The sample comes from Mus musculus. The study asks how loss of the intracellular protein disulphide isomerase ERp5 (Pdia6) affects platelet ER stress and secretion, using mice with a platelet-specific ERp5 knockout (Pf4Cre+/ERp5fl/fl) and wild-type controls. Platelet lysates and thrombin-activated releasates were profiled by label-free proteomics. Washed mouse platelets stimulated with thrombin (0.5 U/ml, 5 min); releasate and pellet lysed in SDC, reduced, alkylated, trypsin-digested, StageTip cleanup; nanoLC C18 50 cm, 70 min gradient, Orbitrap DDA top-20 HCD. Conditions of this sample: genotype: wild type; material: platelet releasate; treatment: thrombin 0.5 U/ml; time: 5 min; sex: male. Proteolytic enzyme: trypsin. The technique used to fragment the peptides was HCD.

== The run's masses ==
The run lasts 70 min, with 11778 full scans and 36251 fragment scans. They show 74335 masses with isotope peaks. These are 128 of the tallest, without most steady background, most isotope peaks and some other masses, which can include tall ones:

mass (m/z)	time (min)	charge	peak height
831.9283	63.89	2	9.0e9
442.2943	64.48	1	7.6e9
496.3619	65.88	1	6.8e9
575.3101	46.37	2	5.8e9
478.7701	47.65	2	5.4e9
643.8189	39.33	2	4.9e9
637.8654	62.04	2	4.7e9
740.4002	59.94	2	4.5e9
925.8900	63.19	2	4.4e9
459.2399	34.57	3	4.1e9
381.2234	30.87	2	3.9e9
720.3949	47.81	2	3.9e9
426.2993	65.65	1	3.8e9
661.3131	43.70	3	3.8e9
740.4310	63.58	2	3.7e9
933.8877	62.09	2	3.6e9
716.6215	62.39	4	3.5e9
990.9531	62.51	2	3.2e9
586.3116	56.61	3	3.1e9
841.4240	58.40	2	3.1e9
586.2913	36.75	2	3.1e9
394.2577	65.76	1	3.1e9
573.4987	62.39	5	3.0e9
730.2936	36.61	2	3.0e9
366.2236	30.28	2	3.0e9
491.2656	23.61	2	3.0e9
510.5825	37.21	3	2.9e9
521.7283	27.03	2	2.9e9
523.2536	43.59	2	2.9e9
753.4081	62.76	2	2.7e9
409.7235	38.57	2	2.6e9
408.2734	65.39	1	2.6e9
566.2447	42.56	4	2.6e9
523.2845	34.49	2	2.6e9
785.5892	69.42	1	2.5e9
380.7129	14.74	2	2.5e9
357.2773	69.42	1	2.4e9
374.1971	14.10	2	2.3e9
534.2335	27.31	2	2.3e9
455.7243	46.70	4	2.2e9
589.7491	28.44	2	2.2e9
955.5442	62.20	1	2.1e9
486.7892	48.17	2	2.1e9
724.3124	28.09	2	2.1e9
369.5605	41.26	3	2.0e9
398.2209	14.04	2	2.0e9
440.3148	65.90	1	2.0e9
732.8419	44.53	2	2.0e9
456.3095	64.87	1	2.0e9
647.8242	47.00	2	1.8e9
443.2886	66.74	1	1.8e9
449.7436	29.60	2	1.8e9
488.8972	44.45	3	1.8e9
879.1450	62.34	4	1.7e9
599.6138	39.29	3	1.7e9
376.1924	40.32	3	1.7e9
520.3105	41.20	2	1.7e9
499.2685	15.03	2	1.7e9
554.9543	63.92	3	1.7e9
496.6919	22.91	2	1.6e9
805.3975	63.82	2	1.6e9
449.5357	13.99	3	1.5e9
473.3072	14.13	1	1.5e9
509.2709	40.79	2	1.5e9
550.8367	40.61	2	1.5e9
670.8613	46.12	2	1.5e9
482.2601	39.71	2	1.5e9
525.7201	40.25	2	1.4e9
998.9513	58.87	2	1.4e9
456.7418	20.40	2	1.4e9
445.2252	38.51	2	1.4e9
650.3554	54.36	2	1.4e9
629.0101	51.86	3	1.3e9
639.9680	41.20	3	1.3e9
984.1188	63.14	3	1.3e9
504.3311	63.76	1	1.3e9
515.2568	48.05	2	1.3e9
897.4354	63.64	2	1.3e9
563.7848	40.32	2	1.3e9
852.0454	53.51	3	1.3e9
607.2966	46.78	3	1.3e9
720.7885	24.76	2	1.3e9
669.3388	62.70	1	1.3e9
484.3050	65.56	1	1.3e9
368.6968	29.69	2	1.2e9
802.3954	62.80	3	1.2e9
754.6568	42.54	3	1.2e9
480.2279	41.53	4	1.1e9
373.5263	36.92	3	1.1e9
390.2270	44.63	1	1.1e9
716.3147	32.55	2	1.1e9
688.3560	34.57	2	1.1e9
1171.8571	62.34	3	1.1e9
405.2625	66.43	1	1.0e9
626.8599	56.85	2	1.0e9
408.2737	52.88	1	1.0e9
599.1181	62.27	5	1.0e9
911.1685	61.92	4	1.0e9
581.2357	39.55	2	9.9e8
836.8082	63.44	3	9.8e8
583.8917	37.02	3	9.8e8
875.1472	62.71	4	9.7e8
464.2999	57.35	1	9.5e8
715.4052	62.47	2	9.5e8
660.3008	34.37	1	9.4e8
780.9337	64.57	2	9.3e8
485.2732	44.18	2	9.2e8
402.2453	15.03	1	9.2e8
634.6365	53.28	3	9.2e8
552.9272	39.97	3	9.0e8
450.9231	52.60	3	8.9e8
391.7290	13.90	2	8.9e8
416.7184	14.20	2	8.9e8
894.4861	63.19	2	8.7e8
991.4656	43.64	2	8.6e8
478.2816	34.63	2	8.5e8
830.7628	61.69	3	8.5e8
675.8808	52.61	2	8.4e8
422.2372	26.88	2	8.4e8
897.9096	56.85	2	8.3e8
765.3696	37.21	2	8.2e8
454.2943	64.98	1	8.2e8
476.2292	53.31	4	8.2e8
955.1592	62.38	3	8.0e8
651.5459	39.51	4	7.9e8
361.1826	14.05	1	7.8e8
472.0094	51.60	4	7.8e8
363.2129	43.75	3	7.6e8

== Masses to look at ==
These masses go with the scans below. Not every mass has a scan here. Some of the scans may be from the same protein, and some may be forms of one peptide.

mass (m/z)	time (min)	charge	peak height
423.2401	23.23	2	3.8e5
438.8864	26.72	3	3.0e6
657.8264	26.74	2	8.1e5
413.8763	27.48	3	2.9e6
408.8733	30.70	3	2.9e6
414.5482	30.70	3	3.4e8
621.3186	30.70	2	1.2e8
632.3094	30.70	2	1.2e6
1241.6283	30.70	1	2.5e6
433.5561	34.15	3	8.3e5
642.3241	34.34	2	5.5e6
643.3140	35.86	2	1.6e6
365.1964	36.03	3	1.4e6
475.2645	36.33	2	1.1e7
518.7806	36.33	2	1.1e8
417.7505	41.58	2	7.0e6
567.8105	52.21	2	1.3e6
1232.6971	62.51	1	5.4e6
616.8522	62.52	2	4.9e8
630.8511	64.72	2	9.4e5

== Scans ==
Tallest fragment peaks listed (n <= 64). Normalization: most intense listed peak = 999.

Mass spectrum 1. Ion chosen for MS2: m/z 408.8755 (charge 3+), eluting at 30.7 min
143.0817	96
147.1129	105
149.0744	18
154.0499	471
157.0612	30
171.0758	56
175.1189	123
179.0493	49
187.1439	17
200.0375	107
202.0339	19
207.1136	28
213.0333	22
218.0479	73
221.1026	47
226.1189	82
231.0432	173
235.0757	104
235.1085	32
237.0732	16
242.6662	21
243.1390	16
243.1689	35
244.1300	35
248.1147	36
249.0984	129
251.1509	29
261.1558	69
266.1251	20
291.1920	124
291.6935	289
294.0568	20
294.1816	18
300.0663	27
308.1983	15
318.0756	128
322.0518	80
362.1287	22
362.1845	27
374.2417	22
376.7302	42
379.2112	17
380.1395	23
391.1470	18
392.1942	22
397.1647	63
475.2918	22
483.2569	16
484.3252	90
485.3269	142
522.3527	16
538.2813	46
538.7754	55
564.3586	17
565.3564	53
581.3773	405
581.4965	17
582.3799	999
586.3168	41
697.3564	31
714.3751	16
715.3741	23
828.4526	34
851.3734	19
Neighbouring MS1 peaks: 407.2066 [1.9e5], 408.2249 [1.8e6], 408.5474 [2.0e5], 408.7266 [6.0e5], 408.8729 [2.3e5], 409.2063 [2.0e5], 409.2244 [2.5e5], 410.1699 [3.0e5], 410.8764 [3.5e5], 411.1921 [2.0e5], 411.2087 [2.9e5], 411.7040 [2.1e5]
ID: MQHLEQ(-17.03)TLNK
Reliability: 40%
Close rivals: none of these (prob. 60%)
Protein: Alpha-1-antitrypsin 1-4 (Serpina1d, Q00897) (or a close relative), if the peptide is right
Peak identities:
  147.1129 y1
  244.1300 y2-NH3
  261.1558 y2
  374.2417 y3
  380.1395 b3-NH3
  397.1647 b3
  475.2918 y4
  483.2569 y8++
  538.2813 y9-H2O++
  538.7754 y9-NH3++
  586.3168 y5
  697.3564 y6-H2O
  715.3741 y6
  828.4526 y7
  851.3734 b7

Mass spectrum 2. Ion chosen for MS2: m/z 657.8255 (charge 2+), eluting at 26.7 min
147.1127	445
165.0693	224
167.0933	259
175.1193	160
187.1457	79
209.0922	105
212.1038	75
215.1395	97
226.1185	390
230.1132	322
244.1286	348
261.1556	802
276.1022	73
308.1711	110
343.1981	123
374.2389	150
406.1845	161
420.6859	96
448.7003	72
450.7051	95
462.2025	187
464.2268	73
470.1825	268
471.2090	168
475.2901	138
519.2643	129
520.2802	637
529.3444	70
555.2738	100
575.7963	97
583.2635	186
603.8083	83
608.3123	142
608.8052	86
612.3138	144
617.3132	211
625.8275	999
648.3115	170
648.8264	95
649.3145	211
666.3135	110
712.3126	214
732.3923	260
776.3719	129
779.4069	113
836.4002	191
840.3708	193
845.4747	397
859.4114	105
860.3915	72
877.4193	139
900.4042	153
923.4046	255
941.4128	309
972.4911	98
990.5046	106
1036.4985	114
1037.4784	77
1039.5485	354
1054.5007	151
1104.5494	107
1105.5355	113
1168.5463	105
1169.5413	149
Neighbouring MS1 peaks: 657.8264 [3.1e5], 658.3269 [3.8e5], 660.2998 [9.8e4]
ID: M(+15.99)QH(+57.02)LEQTLNK
Reliability: 90%
Protein: Alpha-1-antitrypsin 1-4 (Serpina1d, Q00897) (or a close relative)
Peak identities:
  147.1127 y1
  187.1457 internal-TL-CO
  212.1038 b2-CH4SO
  215.1395 internal-TL
  230.1132 internal-QT
  244.1286 y2-NH3
  261.1556 y2
  276.1022 b2
  308.1711 internal-H(+57.02)L
  343.1981 internal-QTL
  374.2389 y3
  406.1845 b3-CH4SO
  420.6859 b6++
  462.2025 b7-H2O++
  470.1825 b3
  471.2090 b7++
  475.2901 y4
  519.2643 b4-CH4SO
  520.2802 y8++
  555.2738 a4
  575.7963 y9-NH3++
  583.2635 b4
  625.8275 p-CH4SO++
  648.3115 b5-CH4SO
  648.8264 p-H2O++
  649.3145 p-NH3++
  712.3126 b5
  732.3923 y6
  776.3719 b6-CH4SO
  840.3708 b6
  845.4747 y7
  877.4193 b7-CH4SO
  923.4046 b7-H2O
  941.4128 b7
  990.5046 b8-CH4SO
  1036.4985 b8-H2O
  1037.4784 b8-NH3
  1039.5485 y8
  1054.5007 b8
  1104.5494 b9-CH4SO
  1168.5463 b9
  1169.5413 b9 isotope

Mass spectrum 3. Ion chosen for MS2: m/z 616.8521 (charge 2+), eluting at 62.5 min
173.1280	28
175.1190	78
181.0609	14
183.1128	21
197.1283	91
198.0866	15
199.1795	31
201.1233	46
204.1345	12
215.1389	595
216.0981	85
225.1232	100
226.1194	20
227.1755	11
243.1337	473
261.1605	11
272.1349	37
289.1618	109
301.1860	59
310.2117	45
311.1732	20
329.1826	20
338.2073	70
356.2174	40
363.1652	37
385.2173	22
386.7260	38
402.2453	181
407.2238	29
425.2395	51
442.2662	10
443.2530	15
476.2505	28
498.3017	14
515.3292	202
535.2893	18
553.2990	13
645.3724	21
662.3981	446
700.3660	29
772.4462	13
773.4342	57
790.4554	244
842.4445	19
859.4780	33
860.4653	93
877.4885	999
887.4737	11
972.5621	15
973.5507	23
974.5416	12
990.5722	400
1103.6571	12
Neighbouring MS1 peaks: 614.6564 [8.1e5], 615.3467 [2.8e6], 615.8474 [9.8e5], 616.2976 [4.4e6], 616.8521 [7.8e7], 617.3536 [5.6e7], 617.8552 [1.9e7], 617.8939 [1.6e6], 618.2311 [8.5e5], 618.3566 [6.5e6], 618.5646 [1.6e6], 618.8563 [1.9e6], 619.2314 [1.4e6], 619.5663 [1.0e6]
ID: ELISQFLLNR
Reliability: 99%
Protein: Alpha-1-antitrypsin 1-4 (Serpina1d, Q00897)
Peak identities:
  173.1280 internal-IS-CO
  175.1190 y1
  183.1128 internal-IS-H2O
  198.0866 internal-SQ-H2O
  199.1795 internal-LI-CO
  201.1233 internal-IS
  215.1389 a2
  216.0981 internal-SQ
  225.1232 b2-H2O
  227.1755 internal-LI
  243.1337 b2
  261.1605 internal-FL
  272.1349 y2-NH3
  289.1618 y2
  311.1732 internal-ISQ-H2O
  329.1826 internal-ISQ
  338.2073 b3-H2O
  356.2174 b3
  363.1652 internal-SQF
  385.2173 y3-NH3
  402.2453 y3
  425.2395 b4-H2O
  442.2662 internal-LISQ
  443.2530 b4
  476.2505 internal-ISQF
  498.3017 y4-NH3
  515.3292 y4
  553.2990 b5-H2O
  645.3724 y5-NH3
  662.3981 y5
  700.3660 b6-H2O
  773.4342 y6-NH3
  790.4554 y6
  859.4780 y7-H2O
  860.4653 y7-NH3
  877.4885 y7
  972.5621 y8-H2O
  973.5507 y8-NH3
  990.5722 y8
  1103.6571 y9

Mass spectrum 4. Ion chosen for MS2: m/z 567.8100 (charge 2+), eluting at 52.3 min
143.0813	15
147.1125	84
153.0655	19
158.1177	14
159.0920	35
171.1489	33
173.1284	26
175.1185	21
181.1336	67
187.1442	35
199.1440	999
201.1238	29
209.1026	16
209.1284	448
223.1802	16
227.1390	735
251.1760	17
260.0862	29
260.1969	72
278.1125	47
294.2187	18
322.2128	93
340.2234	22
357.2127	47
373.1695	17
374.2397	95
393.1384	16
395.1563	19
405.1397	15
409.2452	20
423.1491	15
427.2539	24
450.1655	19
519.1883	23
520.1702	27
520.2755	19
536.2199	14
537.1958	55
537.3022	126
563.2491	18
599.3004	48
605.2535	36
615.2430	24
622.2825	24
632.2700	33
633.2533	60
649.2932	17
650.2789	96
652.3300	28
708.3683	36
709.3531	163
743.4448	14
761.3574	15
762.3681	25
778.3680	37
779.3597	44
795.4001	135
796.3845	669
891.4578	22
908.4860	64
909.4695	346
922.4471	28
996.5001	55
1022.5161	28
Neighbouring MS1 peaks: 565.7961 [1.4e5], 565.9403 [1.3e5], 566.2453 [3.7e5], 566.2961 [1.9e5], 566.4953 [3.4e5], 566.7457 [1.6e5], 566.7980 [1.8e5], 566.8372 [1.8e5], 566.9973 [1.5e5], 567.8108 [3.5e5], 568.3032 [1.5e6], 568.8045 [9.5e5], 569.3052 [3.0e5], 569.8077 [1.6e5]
ID: (+26.02)-LSISGNYNLK
Reliability: 90%
Protein: Alpha-1-antitrypsin 1-4 (Serpina1d, Q00897)
Peak identities:
  147.1125 y1
  173.1284 internal-SI-CO
  199.1440 a2
  201.1238 internal-SI
  209.1284 b2-H2O
  227.1390 b2
  260.1969 y2
  278.1125 internal-NY
  322.2128 b3-H2O
  340.2234 b3
  357.2127 y3-NH3
  374.2397 y3
  409.2452 b4-H2O
  427.2539 b4
  520.2755 y4-NH3
  537.3022 y4
  708.3683 y6
  778.3680 y7-NH3
  795.4001 y7
  891.4578 y8-NH3
  908.4860 y8

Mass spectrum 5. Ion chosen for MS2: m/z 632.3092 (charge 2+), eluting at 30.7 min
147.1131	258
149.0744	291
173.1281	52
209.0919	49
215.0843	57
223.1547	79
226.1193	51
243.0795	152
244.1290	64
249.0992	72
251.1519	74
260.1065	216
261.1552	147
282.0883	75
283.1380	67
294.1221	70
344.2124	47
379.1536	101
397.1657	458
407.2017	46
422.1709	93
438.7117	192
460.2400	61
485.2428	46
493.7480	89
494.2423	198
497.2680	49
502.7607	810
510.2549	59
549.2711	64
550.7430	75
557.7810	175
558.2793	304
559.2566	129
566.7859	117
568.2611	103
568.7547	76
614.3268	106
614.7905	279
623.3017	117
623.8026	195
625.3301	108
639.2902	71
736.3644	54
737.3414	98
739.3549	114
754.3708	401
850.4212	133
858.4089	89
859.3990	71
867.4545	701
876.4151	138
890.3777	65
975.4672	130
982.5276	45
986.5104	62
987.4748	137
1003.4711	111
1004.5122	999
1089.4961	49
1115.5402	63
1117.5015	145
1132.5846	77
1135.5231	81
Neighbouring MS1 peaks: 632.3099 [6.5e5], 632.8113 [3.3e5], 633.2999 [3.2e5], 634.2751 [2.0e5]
ID: none found

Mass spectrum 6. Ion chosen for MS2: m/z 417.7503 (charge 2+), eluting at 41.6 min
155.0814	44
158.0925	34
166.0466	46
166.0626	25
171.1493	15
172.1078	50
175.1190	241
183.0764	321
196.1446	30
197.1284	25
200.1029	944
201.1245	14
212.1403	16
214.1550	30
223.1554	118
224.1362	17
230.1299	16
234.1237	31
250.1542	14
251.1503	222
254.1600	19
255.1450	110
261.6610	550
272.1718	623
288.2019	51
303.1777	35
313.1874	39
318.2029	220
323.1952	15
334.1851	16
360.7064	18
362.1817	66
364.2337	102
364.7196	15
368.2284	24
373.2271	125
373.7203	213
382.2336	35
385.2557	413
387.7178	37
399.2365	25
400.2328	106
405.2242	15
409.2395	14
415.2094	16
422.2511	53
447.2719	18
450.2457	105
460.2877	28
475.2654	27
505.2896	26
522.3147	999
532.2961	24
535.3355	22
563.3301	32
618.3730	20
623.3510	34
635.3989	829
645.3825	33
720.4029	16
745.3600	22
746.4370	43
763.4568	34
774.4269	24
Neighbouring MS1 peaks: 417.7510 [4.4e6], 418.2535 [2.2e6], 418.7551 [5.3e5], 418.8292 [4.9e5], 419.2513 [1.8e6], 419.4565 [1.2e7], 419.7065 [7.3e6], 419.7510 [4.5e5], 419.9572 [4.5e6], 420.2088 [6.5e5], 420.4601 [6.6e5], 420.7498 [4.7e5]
ID: AQIHIPR
Reliability: 99%
Protein: Alpha-1-antitrypsin 1-4 (Serpina1d, Q00897) (or a close relative)
Peak identities:
  158.0925 y1-NH3
  172.1078 a2
  175.1190 y1
  183.0764 b2-NH3
  200.1029 b2
  223.1554 internal-IH-CO
  251.1503 internal-IH
  254.1600 y2-H2O
  255.1450 y2-NH3
  261.6610 y4++
  272.1718 y2
  313.1874 b3
  318.2029 y5++
  364.2337 internal-IHI
  368.2284 y3-NH3
  373.7203 y6-NH3++
  382.2336 y6++
  385.2557 y3
  409.2395 p-NH3++
  422.2511 a4
  450.2457 b4
  505.2896 y4-NH3
  522.3147 y4
  535.3355 a5
  563.3301 b5
  618.3730 y5-NH3
  635.3989 y5
  746.4370 y6-NH3
  763.4568 y6

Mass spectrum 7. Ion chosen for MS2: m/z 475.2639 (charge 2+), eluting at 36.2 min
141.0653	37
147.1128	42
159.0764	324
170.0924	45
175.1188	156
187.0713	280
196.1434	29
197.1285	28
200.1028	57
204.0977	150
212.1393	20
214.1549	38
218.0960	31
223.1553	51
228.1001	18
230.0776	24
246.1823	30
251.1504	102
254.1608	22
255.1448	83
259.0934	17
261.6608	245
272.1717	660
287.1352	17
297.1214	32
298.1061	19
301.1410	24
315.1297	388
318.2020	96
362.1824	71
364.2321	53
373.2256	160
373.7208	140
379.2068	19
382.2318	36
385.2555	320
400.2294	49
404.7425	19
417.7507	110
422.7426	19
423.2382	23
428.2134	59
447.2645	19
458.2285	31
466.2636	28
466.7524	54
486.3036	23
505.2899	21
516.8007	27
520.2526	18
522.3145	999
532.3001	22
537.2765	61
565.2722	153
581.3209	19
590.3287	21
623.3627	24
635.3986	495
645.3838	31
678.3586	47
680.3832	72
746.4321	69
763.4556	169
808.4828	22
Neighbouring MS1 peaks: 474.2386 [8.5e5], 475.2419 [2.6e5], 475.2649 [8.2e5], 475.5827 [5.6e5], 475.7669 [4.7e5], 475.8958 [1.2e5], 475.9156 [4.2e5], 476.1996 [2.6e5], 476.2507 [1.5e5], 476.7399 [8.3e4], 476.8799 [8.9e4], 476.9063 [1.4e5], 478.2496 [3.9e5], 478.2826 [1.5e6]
Against scan 6, this peptide measures about 115.03 Da heavier. The peaks in common include scan 6's y2, y3, y4, y4++, y5, y5++, y6 and y6++. Shifted by that mass: that scan's b2 to 315.1297 (b3 here), b3 to 428.2134 (b4 here), b4 to 565.2722 (b5 here), b5 to 678.3586 (b6 here).
ID: DAQIHIPR
Reliability: 99%
Protein: Alpha-1-antitrypsin 1-4 (Serpina1d, Q00897)
Peak identities:
  159.0764 a2
  175.1188 y1
  187.0713 b2
  200.1028 internal-AQ
  223.1553 internal-IH-CO
  251.1504 internal-IH
  254.1608 y2-H2O
  255.1448 y2-NH3
  261.6608 y4++
  272.1717 y2
  287.1352 a3
  297.1214 b3-H2O
  298.1061 b3-NH3
  315.1297 b3
  318.2020 y5++
  364.2321 internal-IHI
  373.7208 y6-NH3++
  379.2068 b7-H2O++
  382.2318 y6++
  385.2555 y3
  417.7507 y7++
  428.2134 b4
  466.2636 p-H2O++
  466.7524 p-NH3++
  505.2899 y4-NH3
  522.3145 y4
  537.2765 a5
  565.2722 b5
  635.3986 y5
  678.3586 b6
  746.4321 y6-NH3
  763.4556 y6

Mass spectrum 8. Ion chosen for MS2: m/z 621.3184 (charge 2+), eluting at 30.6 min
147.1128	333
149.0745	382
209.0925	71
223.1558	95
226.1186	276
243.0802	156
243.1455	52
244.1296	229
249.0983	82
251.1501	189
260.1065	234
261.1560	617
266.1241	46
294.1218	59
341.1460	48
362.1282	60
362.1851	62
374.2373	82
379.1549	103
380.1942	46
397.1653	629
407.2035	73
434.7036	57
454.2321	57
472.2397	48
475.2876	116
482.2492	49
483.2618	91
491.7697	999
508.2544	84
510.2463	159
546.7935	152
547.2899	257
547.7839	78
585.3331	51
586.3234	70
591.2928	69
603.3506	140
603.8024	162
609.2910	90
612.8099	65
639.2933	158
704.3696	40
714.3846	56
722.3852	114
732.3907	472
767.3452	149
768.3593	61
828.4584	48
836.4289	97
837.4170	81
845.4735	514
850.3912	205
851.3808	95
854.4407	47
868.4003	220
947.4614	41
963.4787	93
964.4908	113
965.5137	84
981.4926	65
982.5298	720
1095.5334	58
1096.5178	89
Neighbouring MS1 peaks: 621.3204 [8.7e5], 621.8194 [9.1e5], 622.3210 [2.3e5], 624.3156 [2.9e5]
Compared with scan 2, the neutral mass is about 73.01 Da lighter. Shared peaks include scan 2's y1, y2, y3, y4, y6 and y7. Shifted by that mass: that scan's b3 to 397.1653, b4 to 510.2463, b5 to 639.2933, b6 to 767.3452, b7 to 868.4003.
ID: MQHLEQTLNK
Reliability: 99%
Protein: Alpha-1-antitrypsin 1-4 (Serpina1d, Q00897) (or a close relative)
Peak identities:
  147.1128 y1
  223.1558 internal-HL-CO
  243.0802 b2-NH3
  243.1455 y2-H2O
  244.1296 y2-NH3
  251.1501 internal-HL
  260.1065 b2
  261.1560 y2
  266.1241 internal-QH
  362.1851 internal-HLE-H2O
  374.2373 y3
  379.1549 b3-H2O
  380.1942 internal-HLE
  397.1653 b3
  434.7036 b7++
  472.2397 internal-LEQT
  475.2876 y4
  483.2618 y8-NH3++
  491.7697 y8++
  508.2544 internal-QHLE
  510.2463 b4
  546.7935 y9-H2O++
  547.2899 y9-NH3++
  585.3331 y5-H2O
  586.3234 y5-NH3
  603.3506 y5
  612.8099 p-NH3++
  639.2933 b5
  714.3846 y6-H2O
  732.3907 y6
  767.3452 b6
  845.4735 y7
  850.3912 b7-H2O
  851.3808 b7-NH3
  868.4003 b7
  963.4787 b8-H2O
  965.5137 y8-NH3
  981.4926 b8
  982.5298 y8
  1095.5334 b9

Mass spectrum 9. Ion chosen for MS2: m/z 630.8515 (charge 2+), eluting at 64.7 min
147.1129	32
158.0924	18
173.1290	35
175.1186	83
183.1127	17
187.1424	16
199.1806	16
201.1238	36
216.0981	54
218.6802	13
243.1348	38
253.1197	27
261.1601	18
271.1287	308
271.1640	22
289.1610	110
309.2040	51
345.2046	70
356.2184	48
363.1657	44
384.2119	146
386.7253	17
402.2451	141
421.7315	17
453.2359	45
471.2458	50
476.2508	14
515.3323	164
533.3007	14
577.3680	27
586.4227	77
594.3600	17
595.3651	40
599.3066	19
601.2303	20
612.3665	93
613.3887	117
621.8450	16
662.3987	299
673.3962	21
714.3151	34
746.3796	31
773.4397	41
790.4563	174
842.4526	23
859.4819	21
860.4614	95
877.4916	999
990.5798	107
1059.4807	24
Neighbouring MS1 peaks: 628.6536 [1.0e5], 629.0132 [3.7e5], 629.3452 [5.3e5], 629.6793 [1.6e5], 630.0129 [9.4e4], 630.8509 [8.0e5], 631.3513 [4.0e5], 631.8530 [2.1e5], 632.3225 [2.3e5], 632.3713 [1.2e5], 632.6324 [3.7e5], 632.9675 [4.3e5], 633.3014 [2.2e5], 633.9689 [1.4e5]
Compared with scan 3, the neutral mass is about 28.00 Da heavier. Recurring here: that scan's y1, y2, y3, y4, y5, y6, y7 and y8. Moved by the same mass: scan 3's b2 to 271.1287, b3 to 384.2119, b4 to 471.2458.
ID: (+27.99)-ELISQFLLNR
Reliability: 90%
Protein: Alpha-1-antitrypsin 1-4 (Serpina1d, Q00897)
Peak identities:
  158.0924 y1-NH3
  173.1290 internal-IS-CO
  175.1186 y1
  183.1127 internal-IS-H2O
  201.1238 internal-IS
  216.0981 internal-SQ
  243.1348 a2
  253.1197 b2-H2O
  261.1601 internal-FL
  271.1287 b2
  289.1610 y2
  356.2184 a3
  363.1657 internal-SQF
  384.2119 b3
  402.2451 y3
  453.2359 b4-H2O
  471.2458 b4
  476.2508 internal-ISQF
  515.3323 y4
  599.3066 b5
  621.8450 p-H2O++
  662.3987 y5
  746.3796 b6
  773.4397 y6-NH3
  790.4563 y6
  859.4819 y7-H2O
  860.4614 y7-NH3
  877.4916 y7
  990.5798 y8

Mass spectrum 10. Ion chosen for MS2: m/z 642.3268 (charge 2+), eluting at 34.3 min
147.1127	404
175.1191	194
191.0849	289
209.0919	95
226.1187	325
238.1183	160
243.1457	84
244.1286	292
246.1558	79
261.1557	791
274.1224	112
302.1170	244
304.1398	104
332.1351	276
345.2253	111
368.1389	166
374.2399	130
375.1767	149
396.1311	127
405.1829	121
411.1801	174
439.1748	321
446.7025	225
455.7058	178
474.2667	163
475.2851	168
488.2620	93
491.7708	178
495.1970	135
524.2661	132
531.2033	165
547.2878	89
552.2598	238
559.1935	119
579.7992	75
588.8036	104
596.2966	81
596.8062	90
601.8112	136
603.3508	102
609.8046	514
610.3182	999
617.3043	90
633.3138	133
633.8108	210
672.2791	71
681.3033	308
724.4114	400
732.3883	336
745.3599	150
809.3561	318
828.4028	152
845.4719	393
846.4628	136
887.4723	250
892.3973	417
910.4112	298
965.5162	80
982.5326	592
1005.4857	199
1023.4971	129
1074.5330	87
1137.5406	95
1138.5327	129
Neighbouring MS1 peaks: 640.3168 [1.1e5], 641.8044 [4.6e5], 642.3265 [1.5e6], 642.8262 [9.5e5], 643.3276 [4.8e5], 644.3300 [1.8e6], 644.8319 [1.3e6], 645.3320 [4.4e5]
Relative to scan 2, this peptide measures about 31.00 Da lighter. The peaks in common include that scan's y1, y2, y3, y4, y6 and y7. Moved by the same mass, divided by the ion's charge: scan 2's b3 to 439.1748, b4 to 552.2598, b5 to 681.3033, b6 to 809.3561, b6++ to 405.1829.
ID: (+26.02)-M(+15.99)QHLEQTLNK
Reliability: 70%
Close rivals: none of these (prob. 30%)
Protein: Alpha-1-antitrypsin 1-4 (Serpina1d, Q00897) (or a close relative), if the peptide is right
Peak identities:
  147.1127 y1
  238.1183 b2-CH4SO
  243.1457 y2-H2O
  244.1286 y2-NH3
  261.1557 y2
  274.1224 a2
  302.1170 b2
  374.2399 y3
  375.1767 b3-CH4SO
  405.1829 b6++
  411.1801 a3
  439.1748 b3
  446.7025 b7-H2O++
  455.7058 b7++
  475.2851 y4
  488.2620 b4-CH4SO
  491.7708 y8++
  524.2661 a4
  547.2878 y9-NH3++
  552.2598 b4
  603.3508 y5
  617.3043 b5-CH4SO
  633.3138 p-H2O++
  633.8108 p-NH3++
  681.3033 b5
  732.3883 y6
  745.3599 b6-CH4SO
  809.3561 b6
  845.4719 y7
  892.3973 b7-H2O
  910.4112 b7
  965.5162 y8-NH3
  982.5326 y8
  1005.4857 b8-H2O
  1023.4971 b8
  1137.5406 b9

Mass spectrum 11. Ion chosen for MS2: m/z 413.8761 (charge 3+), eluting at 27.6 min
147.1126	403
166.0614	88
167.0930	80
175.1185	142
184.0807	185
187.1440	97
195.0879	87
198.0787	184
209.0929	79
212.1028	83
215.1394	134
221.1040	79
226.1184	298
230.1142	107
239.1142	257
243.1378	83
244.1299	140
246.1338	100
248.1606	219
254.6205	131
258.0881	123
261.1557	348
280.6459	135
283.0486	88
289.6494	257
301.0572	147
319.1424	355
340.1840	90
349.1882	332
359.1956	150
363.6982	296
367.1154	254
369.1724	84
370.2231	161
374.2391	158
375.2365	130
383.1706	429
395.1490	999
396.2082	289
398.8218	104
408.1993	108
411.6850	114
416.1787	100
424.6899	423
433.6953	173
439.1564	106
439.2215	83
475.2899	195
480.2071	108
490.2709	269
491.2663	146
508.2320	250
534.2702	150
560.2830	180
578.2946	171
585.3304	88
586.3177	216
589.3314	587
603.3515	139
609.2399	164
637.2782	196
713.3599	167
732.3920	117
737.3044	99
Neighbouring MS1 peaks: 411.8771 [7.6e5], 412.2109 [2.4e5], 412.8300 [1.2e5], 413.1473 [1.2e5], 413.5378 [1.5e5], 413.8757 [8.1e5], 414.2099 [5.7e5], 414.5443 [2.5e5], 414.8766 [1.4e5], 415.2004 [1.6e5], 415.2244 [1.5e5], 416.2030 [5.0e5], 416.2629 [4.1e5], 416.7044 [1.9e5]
ID: no confident match

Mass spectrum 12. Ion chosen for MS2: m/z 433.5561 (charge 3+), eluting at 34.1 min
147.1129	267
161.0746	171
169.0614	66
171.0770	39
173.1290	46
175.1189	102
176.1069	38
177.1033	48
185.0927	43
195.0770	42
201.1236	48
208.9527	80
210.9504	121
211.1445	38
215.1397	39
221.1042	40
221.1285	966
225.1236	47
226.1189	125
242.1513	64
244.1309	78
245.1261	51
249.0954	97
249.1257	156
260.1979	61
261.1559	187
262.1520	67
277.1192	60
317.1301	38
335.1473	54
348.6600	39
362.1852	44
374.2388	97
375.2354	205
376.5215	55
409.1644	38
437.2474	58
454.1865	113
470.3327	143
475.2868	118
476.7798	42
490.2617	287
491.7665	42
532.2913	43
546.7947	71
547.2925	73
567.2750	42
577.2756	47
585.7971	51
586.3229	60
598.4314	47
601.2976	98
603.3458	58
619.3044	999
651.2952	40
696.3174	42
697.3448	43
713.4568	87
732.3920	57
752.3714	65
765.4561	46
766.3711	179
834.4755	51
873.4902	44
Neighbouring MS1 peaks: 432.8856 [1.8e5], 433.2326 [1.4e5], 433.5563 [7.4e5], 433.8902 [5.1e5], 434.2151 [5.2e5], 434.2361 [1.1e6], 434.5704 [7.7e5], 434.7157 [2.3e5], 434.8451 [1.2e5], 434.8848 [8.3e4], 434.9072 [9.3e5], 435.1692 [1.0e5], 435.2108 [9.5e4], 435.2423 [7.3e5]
Compared with scan 8, the neutral mass is about 57.02 Da heavier. Shared peaks include scan 8's y1, y2, y3, y4, y5, y6 and y8++. Shifted by that mass: that scan's b2 to 317.1301, b3 to 454.1865, b4 to 567.2750, b5 to 696.3174.
ID: (+57.02)-MQHLEQTLNK
Reliability: 65%
Close rivals: MQH(+57.02)LEQTLNK (prob. 5%); none of these (prob. 30%)
The doubt is over which residue is modified.
Protein: Alpha-1-antitrypsin 1-4 (Serpina1d, Q00897) (or a close relative), if the peptide is right
Peak identities, assuming the first:
  147.1129 y1
  161.0746 a1
  244.1309 y2-NH3
  261.1559 y2
  317.1301 b2
  348.6600 b5++
  374.2388 y3
  454.1865 b3
  475.2868 y4
  491.7665 y8++
  546.7947 y9-H2O++
  547.2925 y9-NH3++
  567.2750 b4
  586.3229 y5-NH3
  603.3458 y5
  696.3174 b5
  732.3920 y6

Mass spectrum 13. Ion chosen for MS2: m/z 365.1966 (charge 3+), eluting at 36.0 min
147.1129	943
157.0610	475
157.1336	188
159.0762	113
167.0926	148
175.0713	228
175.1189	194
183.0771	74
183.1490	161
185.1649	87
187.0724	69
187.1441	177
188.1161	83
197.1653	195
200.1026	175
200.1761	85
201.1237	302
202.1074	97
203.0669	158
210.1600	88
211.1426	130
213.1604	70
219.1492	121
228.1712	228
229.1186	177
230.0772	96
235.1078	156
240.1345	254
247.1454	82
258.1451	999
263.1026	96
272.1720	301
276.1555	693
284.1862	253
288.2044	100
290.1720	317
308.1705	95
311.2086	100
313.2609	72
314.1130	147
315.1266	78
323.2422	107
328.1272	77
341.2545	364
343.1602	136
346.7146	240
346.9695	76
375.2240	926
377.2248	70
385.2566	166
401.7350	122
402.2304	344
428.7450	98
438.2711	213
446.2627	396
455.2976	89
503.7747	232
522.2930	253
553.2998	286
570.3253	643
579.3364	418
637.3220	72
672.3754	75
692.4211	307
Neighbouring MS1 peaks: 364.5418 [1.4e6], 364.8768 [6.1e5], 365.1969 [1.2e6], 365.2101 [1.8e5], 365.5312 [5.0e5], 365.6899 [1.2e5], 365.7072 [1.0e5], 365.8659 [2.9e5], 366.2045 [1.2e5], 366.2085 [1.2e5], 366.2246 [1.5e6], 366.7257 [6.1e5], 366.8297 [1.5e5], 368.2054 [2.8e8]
Compared with scan 7, the neutral mass is about 144.05 Da heavier. Shared peaks include that scan's y1, y2 and y3.
ID: SDAQIH(+57.02)IPR
Reliability: 90%
Protein: Alpha-1-antitrypsin 1-4 (Serpina1d, Q00897)
Peak identities:
  175.0713 a2
  175.1189 y1
  203.0669 b2
  272.1720 y2
  290.1720 y4++
  346.7146 y5++
  385.2566 y3
  402.2304 y6-NH3++
  446.2627 y7++
  503.7747 y8++
  579.3364 y4
  692.4211 y5

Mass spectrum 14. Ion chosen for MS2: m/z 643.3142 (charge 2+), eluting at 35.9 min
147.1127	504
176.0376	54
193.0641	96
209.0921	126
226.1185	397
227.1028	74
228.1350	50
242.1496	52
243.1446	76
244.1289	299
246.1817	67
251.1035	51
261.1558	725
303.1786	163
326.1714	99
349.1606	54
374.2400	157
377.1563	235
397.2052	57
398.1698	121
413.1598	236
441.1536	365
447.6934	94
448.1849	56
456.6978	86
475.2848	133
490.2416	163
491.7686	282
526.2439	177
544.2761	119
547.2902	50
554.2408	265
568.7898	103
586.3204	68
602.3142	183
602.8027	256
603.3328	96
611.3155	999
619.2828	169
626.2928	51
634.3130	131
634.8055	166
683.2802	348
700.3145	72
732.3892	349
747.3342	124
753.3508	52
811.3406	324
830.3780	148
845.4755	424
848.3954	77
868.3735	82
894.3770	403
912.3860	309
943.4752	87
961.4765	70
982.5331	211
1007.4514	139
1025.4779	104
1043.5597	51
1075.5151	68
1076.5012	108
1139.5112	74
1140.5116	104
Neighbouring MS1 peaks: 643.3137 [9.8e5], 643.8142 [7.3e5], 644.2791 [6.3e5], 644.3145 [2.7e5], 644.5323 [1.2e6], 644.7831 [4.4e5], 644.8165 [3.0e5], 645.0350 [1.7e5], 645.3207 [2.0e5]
Against scan 2, the neutral mass is about 29.02 Da lighter. Recurring here: that scan's y1, y2, y3, y4, y6 and y7. Moved by the same mass: that scan's b3 to 441.1536, b4 to 554.2408, b5 to 683.2802, b6 to 811.3406, b7 to 912.3860.
ID: (+27.99)-M(+15.99)QHLEQTLNK
Reliability: 85%
Close rivals: none of these (prob. 15%)
Protein: Alpha-1-antitrypsin 1-4 (Serpina1d, Q00897) (or a close relative)
Peak identities:
  147.1127 y1
  176.0376 b1
  228.1350 internal-LN
  243.1446 y2-H2O
  244.1289 y2-NH3
  261.1558 y2
  374.2400 y3
  377.1563 b3-CH4SO
  413.1598 a3
  441.1536 b3
  447.6934 b7-H2O++
  448.1849 b7-NH3++
  456.6978 b7++
  475.2848 y4
  490.2416 b4-CH4SO
  491.7686 y8++
  526.2439 a4
  547.2902 y9-NH3++
  554.2408 b4
  586.3204 y5-NH3
  611.3155 p-CH4SO++
  619.2828 b5-CH4SO
  634.3130 p-H2O++
  634.8055 p-NH3++
  683.2802 b5
  732.3892 y6
  811.3406 b6
  845.4755 y7
  848.3954 b7-CH4SO
  894.3770 b7-H2O
  912.3860 b7
  961.4765 b8-CH4SO
  982.5331 y8
  1007.4514 b8-H2O
  1025.4779 b8
  1075.5151 b9-CH4SO
  1139.5112 b9
  1140.5116 b9 isotope

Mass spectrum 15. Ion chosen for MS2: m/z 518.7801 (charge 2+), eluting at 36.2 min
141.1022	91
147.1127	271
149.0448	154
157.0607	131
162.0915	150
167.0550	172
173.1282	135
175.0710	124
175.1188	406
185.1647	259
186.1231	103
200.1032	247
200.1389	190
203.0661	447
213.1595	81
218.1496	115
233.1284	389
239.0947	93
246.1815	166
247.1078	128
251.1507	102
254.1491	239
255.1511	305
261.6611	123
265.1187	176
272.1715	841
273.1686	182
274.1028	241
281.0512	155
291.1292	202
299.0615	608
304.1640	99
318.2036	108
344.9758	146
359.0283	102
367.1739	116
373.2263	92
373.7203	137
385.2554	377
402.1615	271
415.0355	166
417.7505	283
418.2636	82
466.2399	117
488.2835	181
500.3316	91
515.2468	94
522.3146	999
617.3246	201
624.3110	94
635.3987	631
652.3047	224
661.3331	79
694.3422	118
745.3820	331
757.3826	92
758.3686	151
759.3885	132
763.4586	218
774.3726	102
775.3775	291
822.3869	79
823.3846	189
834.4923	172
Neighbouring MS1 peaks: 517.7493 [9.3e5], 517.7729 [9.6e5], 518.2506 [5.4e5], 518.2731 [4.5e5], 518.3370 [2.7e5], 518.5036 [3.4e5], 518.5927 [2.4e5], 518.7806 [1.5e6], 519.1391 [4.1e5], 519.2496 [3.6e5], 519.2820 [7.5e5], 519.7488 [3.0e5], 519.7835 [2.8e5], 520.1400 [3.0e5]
Against scan 13, the neutral mass is about 57.02 Da lighter. Shared peaks include scan 13's b2, y1, y2 and y3. Moved by the same mass, divided by the ion's charge: that scan's y4 to 522.3146, y4++ to 261.6611, y5 to 635.3987, y5++ to 318.2036, y7++ to 417.7505.
ID: SDAQIHIPR
Reliability: 99%
Protein: Alpha-1-antitrypsin 1-4 (Serpina1d, Q00897)
Peak identities:
  175.0710 a2
  175.1188 y1
  200.1032 internal-AQ
  203.0661 b2
  251.1507 internal-IH
  261.6611 y4++
  272.1715 y2
  274.1028 b3
  318.2036 y5++
  373.7203 y6-NH3++
  385.2554 y3
  402.1615 b4
  417.7505 y7++
  515.2468 b5
  522.3146 y4
  624.3110 a6
  635.3987 y5
  652.3047 b6
  763.4586 y6
  834.4923 y7

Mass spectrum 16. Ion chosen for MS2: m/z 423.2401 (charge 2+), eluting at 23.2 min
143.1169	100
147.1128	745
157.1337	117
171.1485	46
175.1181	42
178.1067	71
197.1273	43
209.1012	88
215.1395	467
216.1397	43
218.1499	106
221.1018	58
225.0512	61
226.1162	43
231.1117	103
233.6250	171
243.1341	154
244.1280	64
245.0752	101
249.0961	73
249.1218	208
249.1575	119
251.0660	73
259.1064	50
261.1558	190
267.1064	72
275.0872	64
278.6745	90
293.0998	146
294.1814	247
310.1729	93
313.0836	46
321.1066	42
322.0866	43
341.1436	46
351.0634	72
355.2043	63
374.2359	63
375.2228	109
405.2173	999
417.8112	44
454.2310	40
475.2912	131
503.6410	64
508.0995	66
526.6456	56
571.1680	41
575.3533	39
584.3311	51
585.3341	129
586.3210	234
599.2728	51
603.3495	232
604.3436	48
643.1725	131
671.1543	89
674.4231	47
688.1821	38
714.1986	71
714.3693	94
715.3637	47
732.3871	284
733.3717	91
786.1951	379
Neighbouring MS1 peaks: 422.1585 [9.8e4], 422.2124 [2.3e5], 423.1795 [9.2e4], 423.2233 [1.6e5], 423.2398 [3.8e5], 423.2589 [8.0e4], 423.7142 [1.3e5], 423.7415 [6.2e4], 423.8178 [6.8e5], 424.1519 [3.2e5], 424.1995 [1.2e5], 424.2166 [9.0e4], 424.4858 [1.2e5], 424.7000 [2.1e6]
Compared with scan 8, the neutral mass is about 396.16 Da lighter. Recurring here: that scan's y1, y2, y3, y4, y5 and y6. Shifted by that mass: scan 8's b5 to 243.1341 (b2 here), b8 to 585.3341 (b5 here).
ID: LEQTLNK
Reliability: 99%
Protein: Alpha-1-antitrypsin 1-4 (Serpina1d, Q00897) (or a close relative)
Peak identities:
  147.1128 y1
  215.1395 a2
  243.1341 b2
  244.1280 y2-NH3
  261.1558 y2
  374.2359 y3
  454.2310 b4-H2O
  475.2912 y4
  585.3341 b5
  586.3210 y5-NH3
  603.3495 y5
  714.3693 y6-H2O
  715.3637 y6-NH3
  732.3871 y6

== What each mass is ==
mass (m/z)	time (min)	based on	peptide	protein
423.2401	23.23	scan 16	LEQTLNK	Serpina1d (or a close relative)
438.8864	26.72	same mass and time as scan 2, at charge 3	M(+15.99)QH(+57.02)LEQTLNK	Serpina1d (or a close relative)
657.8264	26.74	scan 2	M(+15.99)QH(+57.02)LEQTLNK	Serpina1d (or a close relative)
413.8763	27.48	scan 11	unknown	-
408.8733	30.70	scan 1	MQHLEQ(-17.03)TLNK (only a guess)	Serpina1d (or a close relative), if the peptide is right
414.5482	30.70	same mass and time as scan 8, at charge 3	MQHLEQTLNK	Serpina1d (or a close relative)
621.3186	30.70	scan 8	MQHLEQTLNK	Serpina1d (or a close relative)
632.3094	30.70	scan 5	unknown	-
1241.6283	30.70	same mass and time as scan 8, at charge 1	MQHLEQTLNK	Serpina1d (or a close relative)
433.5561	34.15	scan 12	(+57.02)-MQHLEQTLNK (uncertain)	Serpina1d (or a close relative), if the peptide is right
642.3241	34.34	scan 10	(+26.02)-M(+15.99)QHLEQTLNK (uncertain)	Serpina1d (or a close relative), if the peptide is right
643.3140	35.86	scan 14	(+27.99)-M(+15.99)QHLEQTLNK	Serpina1d (or a close relative)
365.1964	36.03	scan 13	SDAQIH(+57.02)IPR	Serpina1d
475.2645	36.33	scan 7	DAQIHIPR	Serpina1d
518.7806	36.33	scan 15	SDAQIHIPR	Serpina1d
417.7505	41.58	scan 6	AQIHIPR	Serpina1d (or a close relative)
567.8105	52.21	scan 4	(+26.02)-LSISGNYNLK	Serpina1d
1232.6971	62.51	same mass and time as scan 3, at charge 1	ELISQFLLNR	Serpina1d
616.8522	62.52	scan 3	ELISQFLLNR	Serpina1d
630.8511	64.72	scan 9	(+27.99)-ELISQFLLNR	Serpina1d

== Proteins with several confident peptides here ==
- Scans 2, 3, 4, 6, 7, 8, 9, 13, 14, 15 and 16: 7 peptides of Alpha-1-antitrypsin 1-4 (Serpina1d, Q00897). These scans cover residues 278-297 and 300-318 of its 413 residues. 3 of the peptides could also come from a close relative. Scans 1, 10 and 12 may belong here too.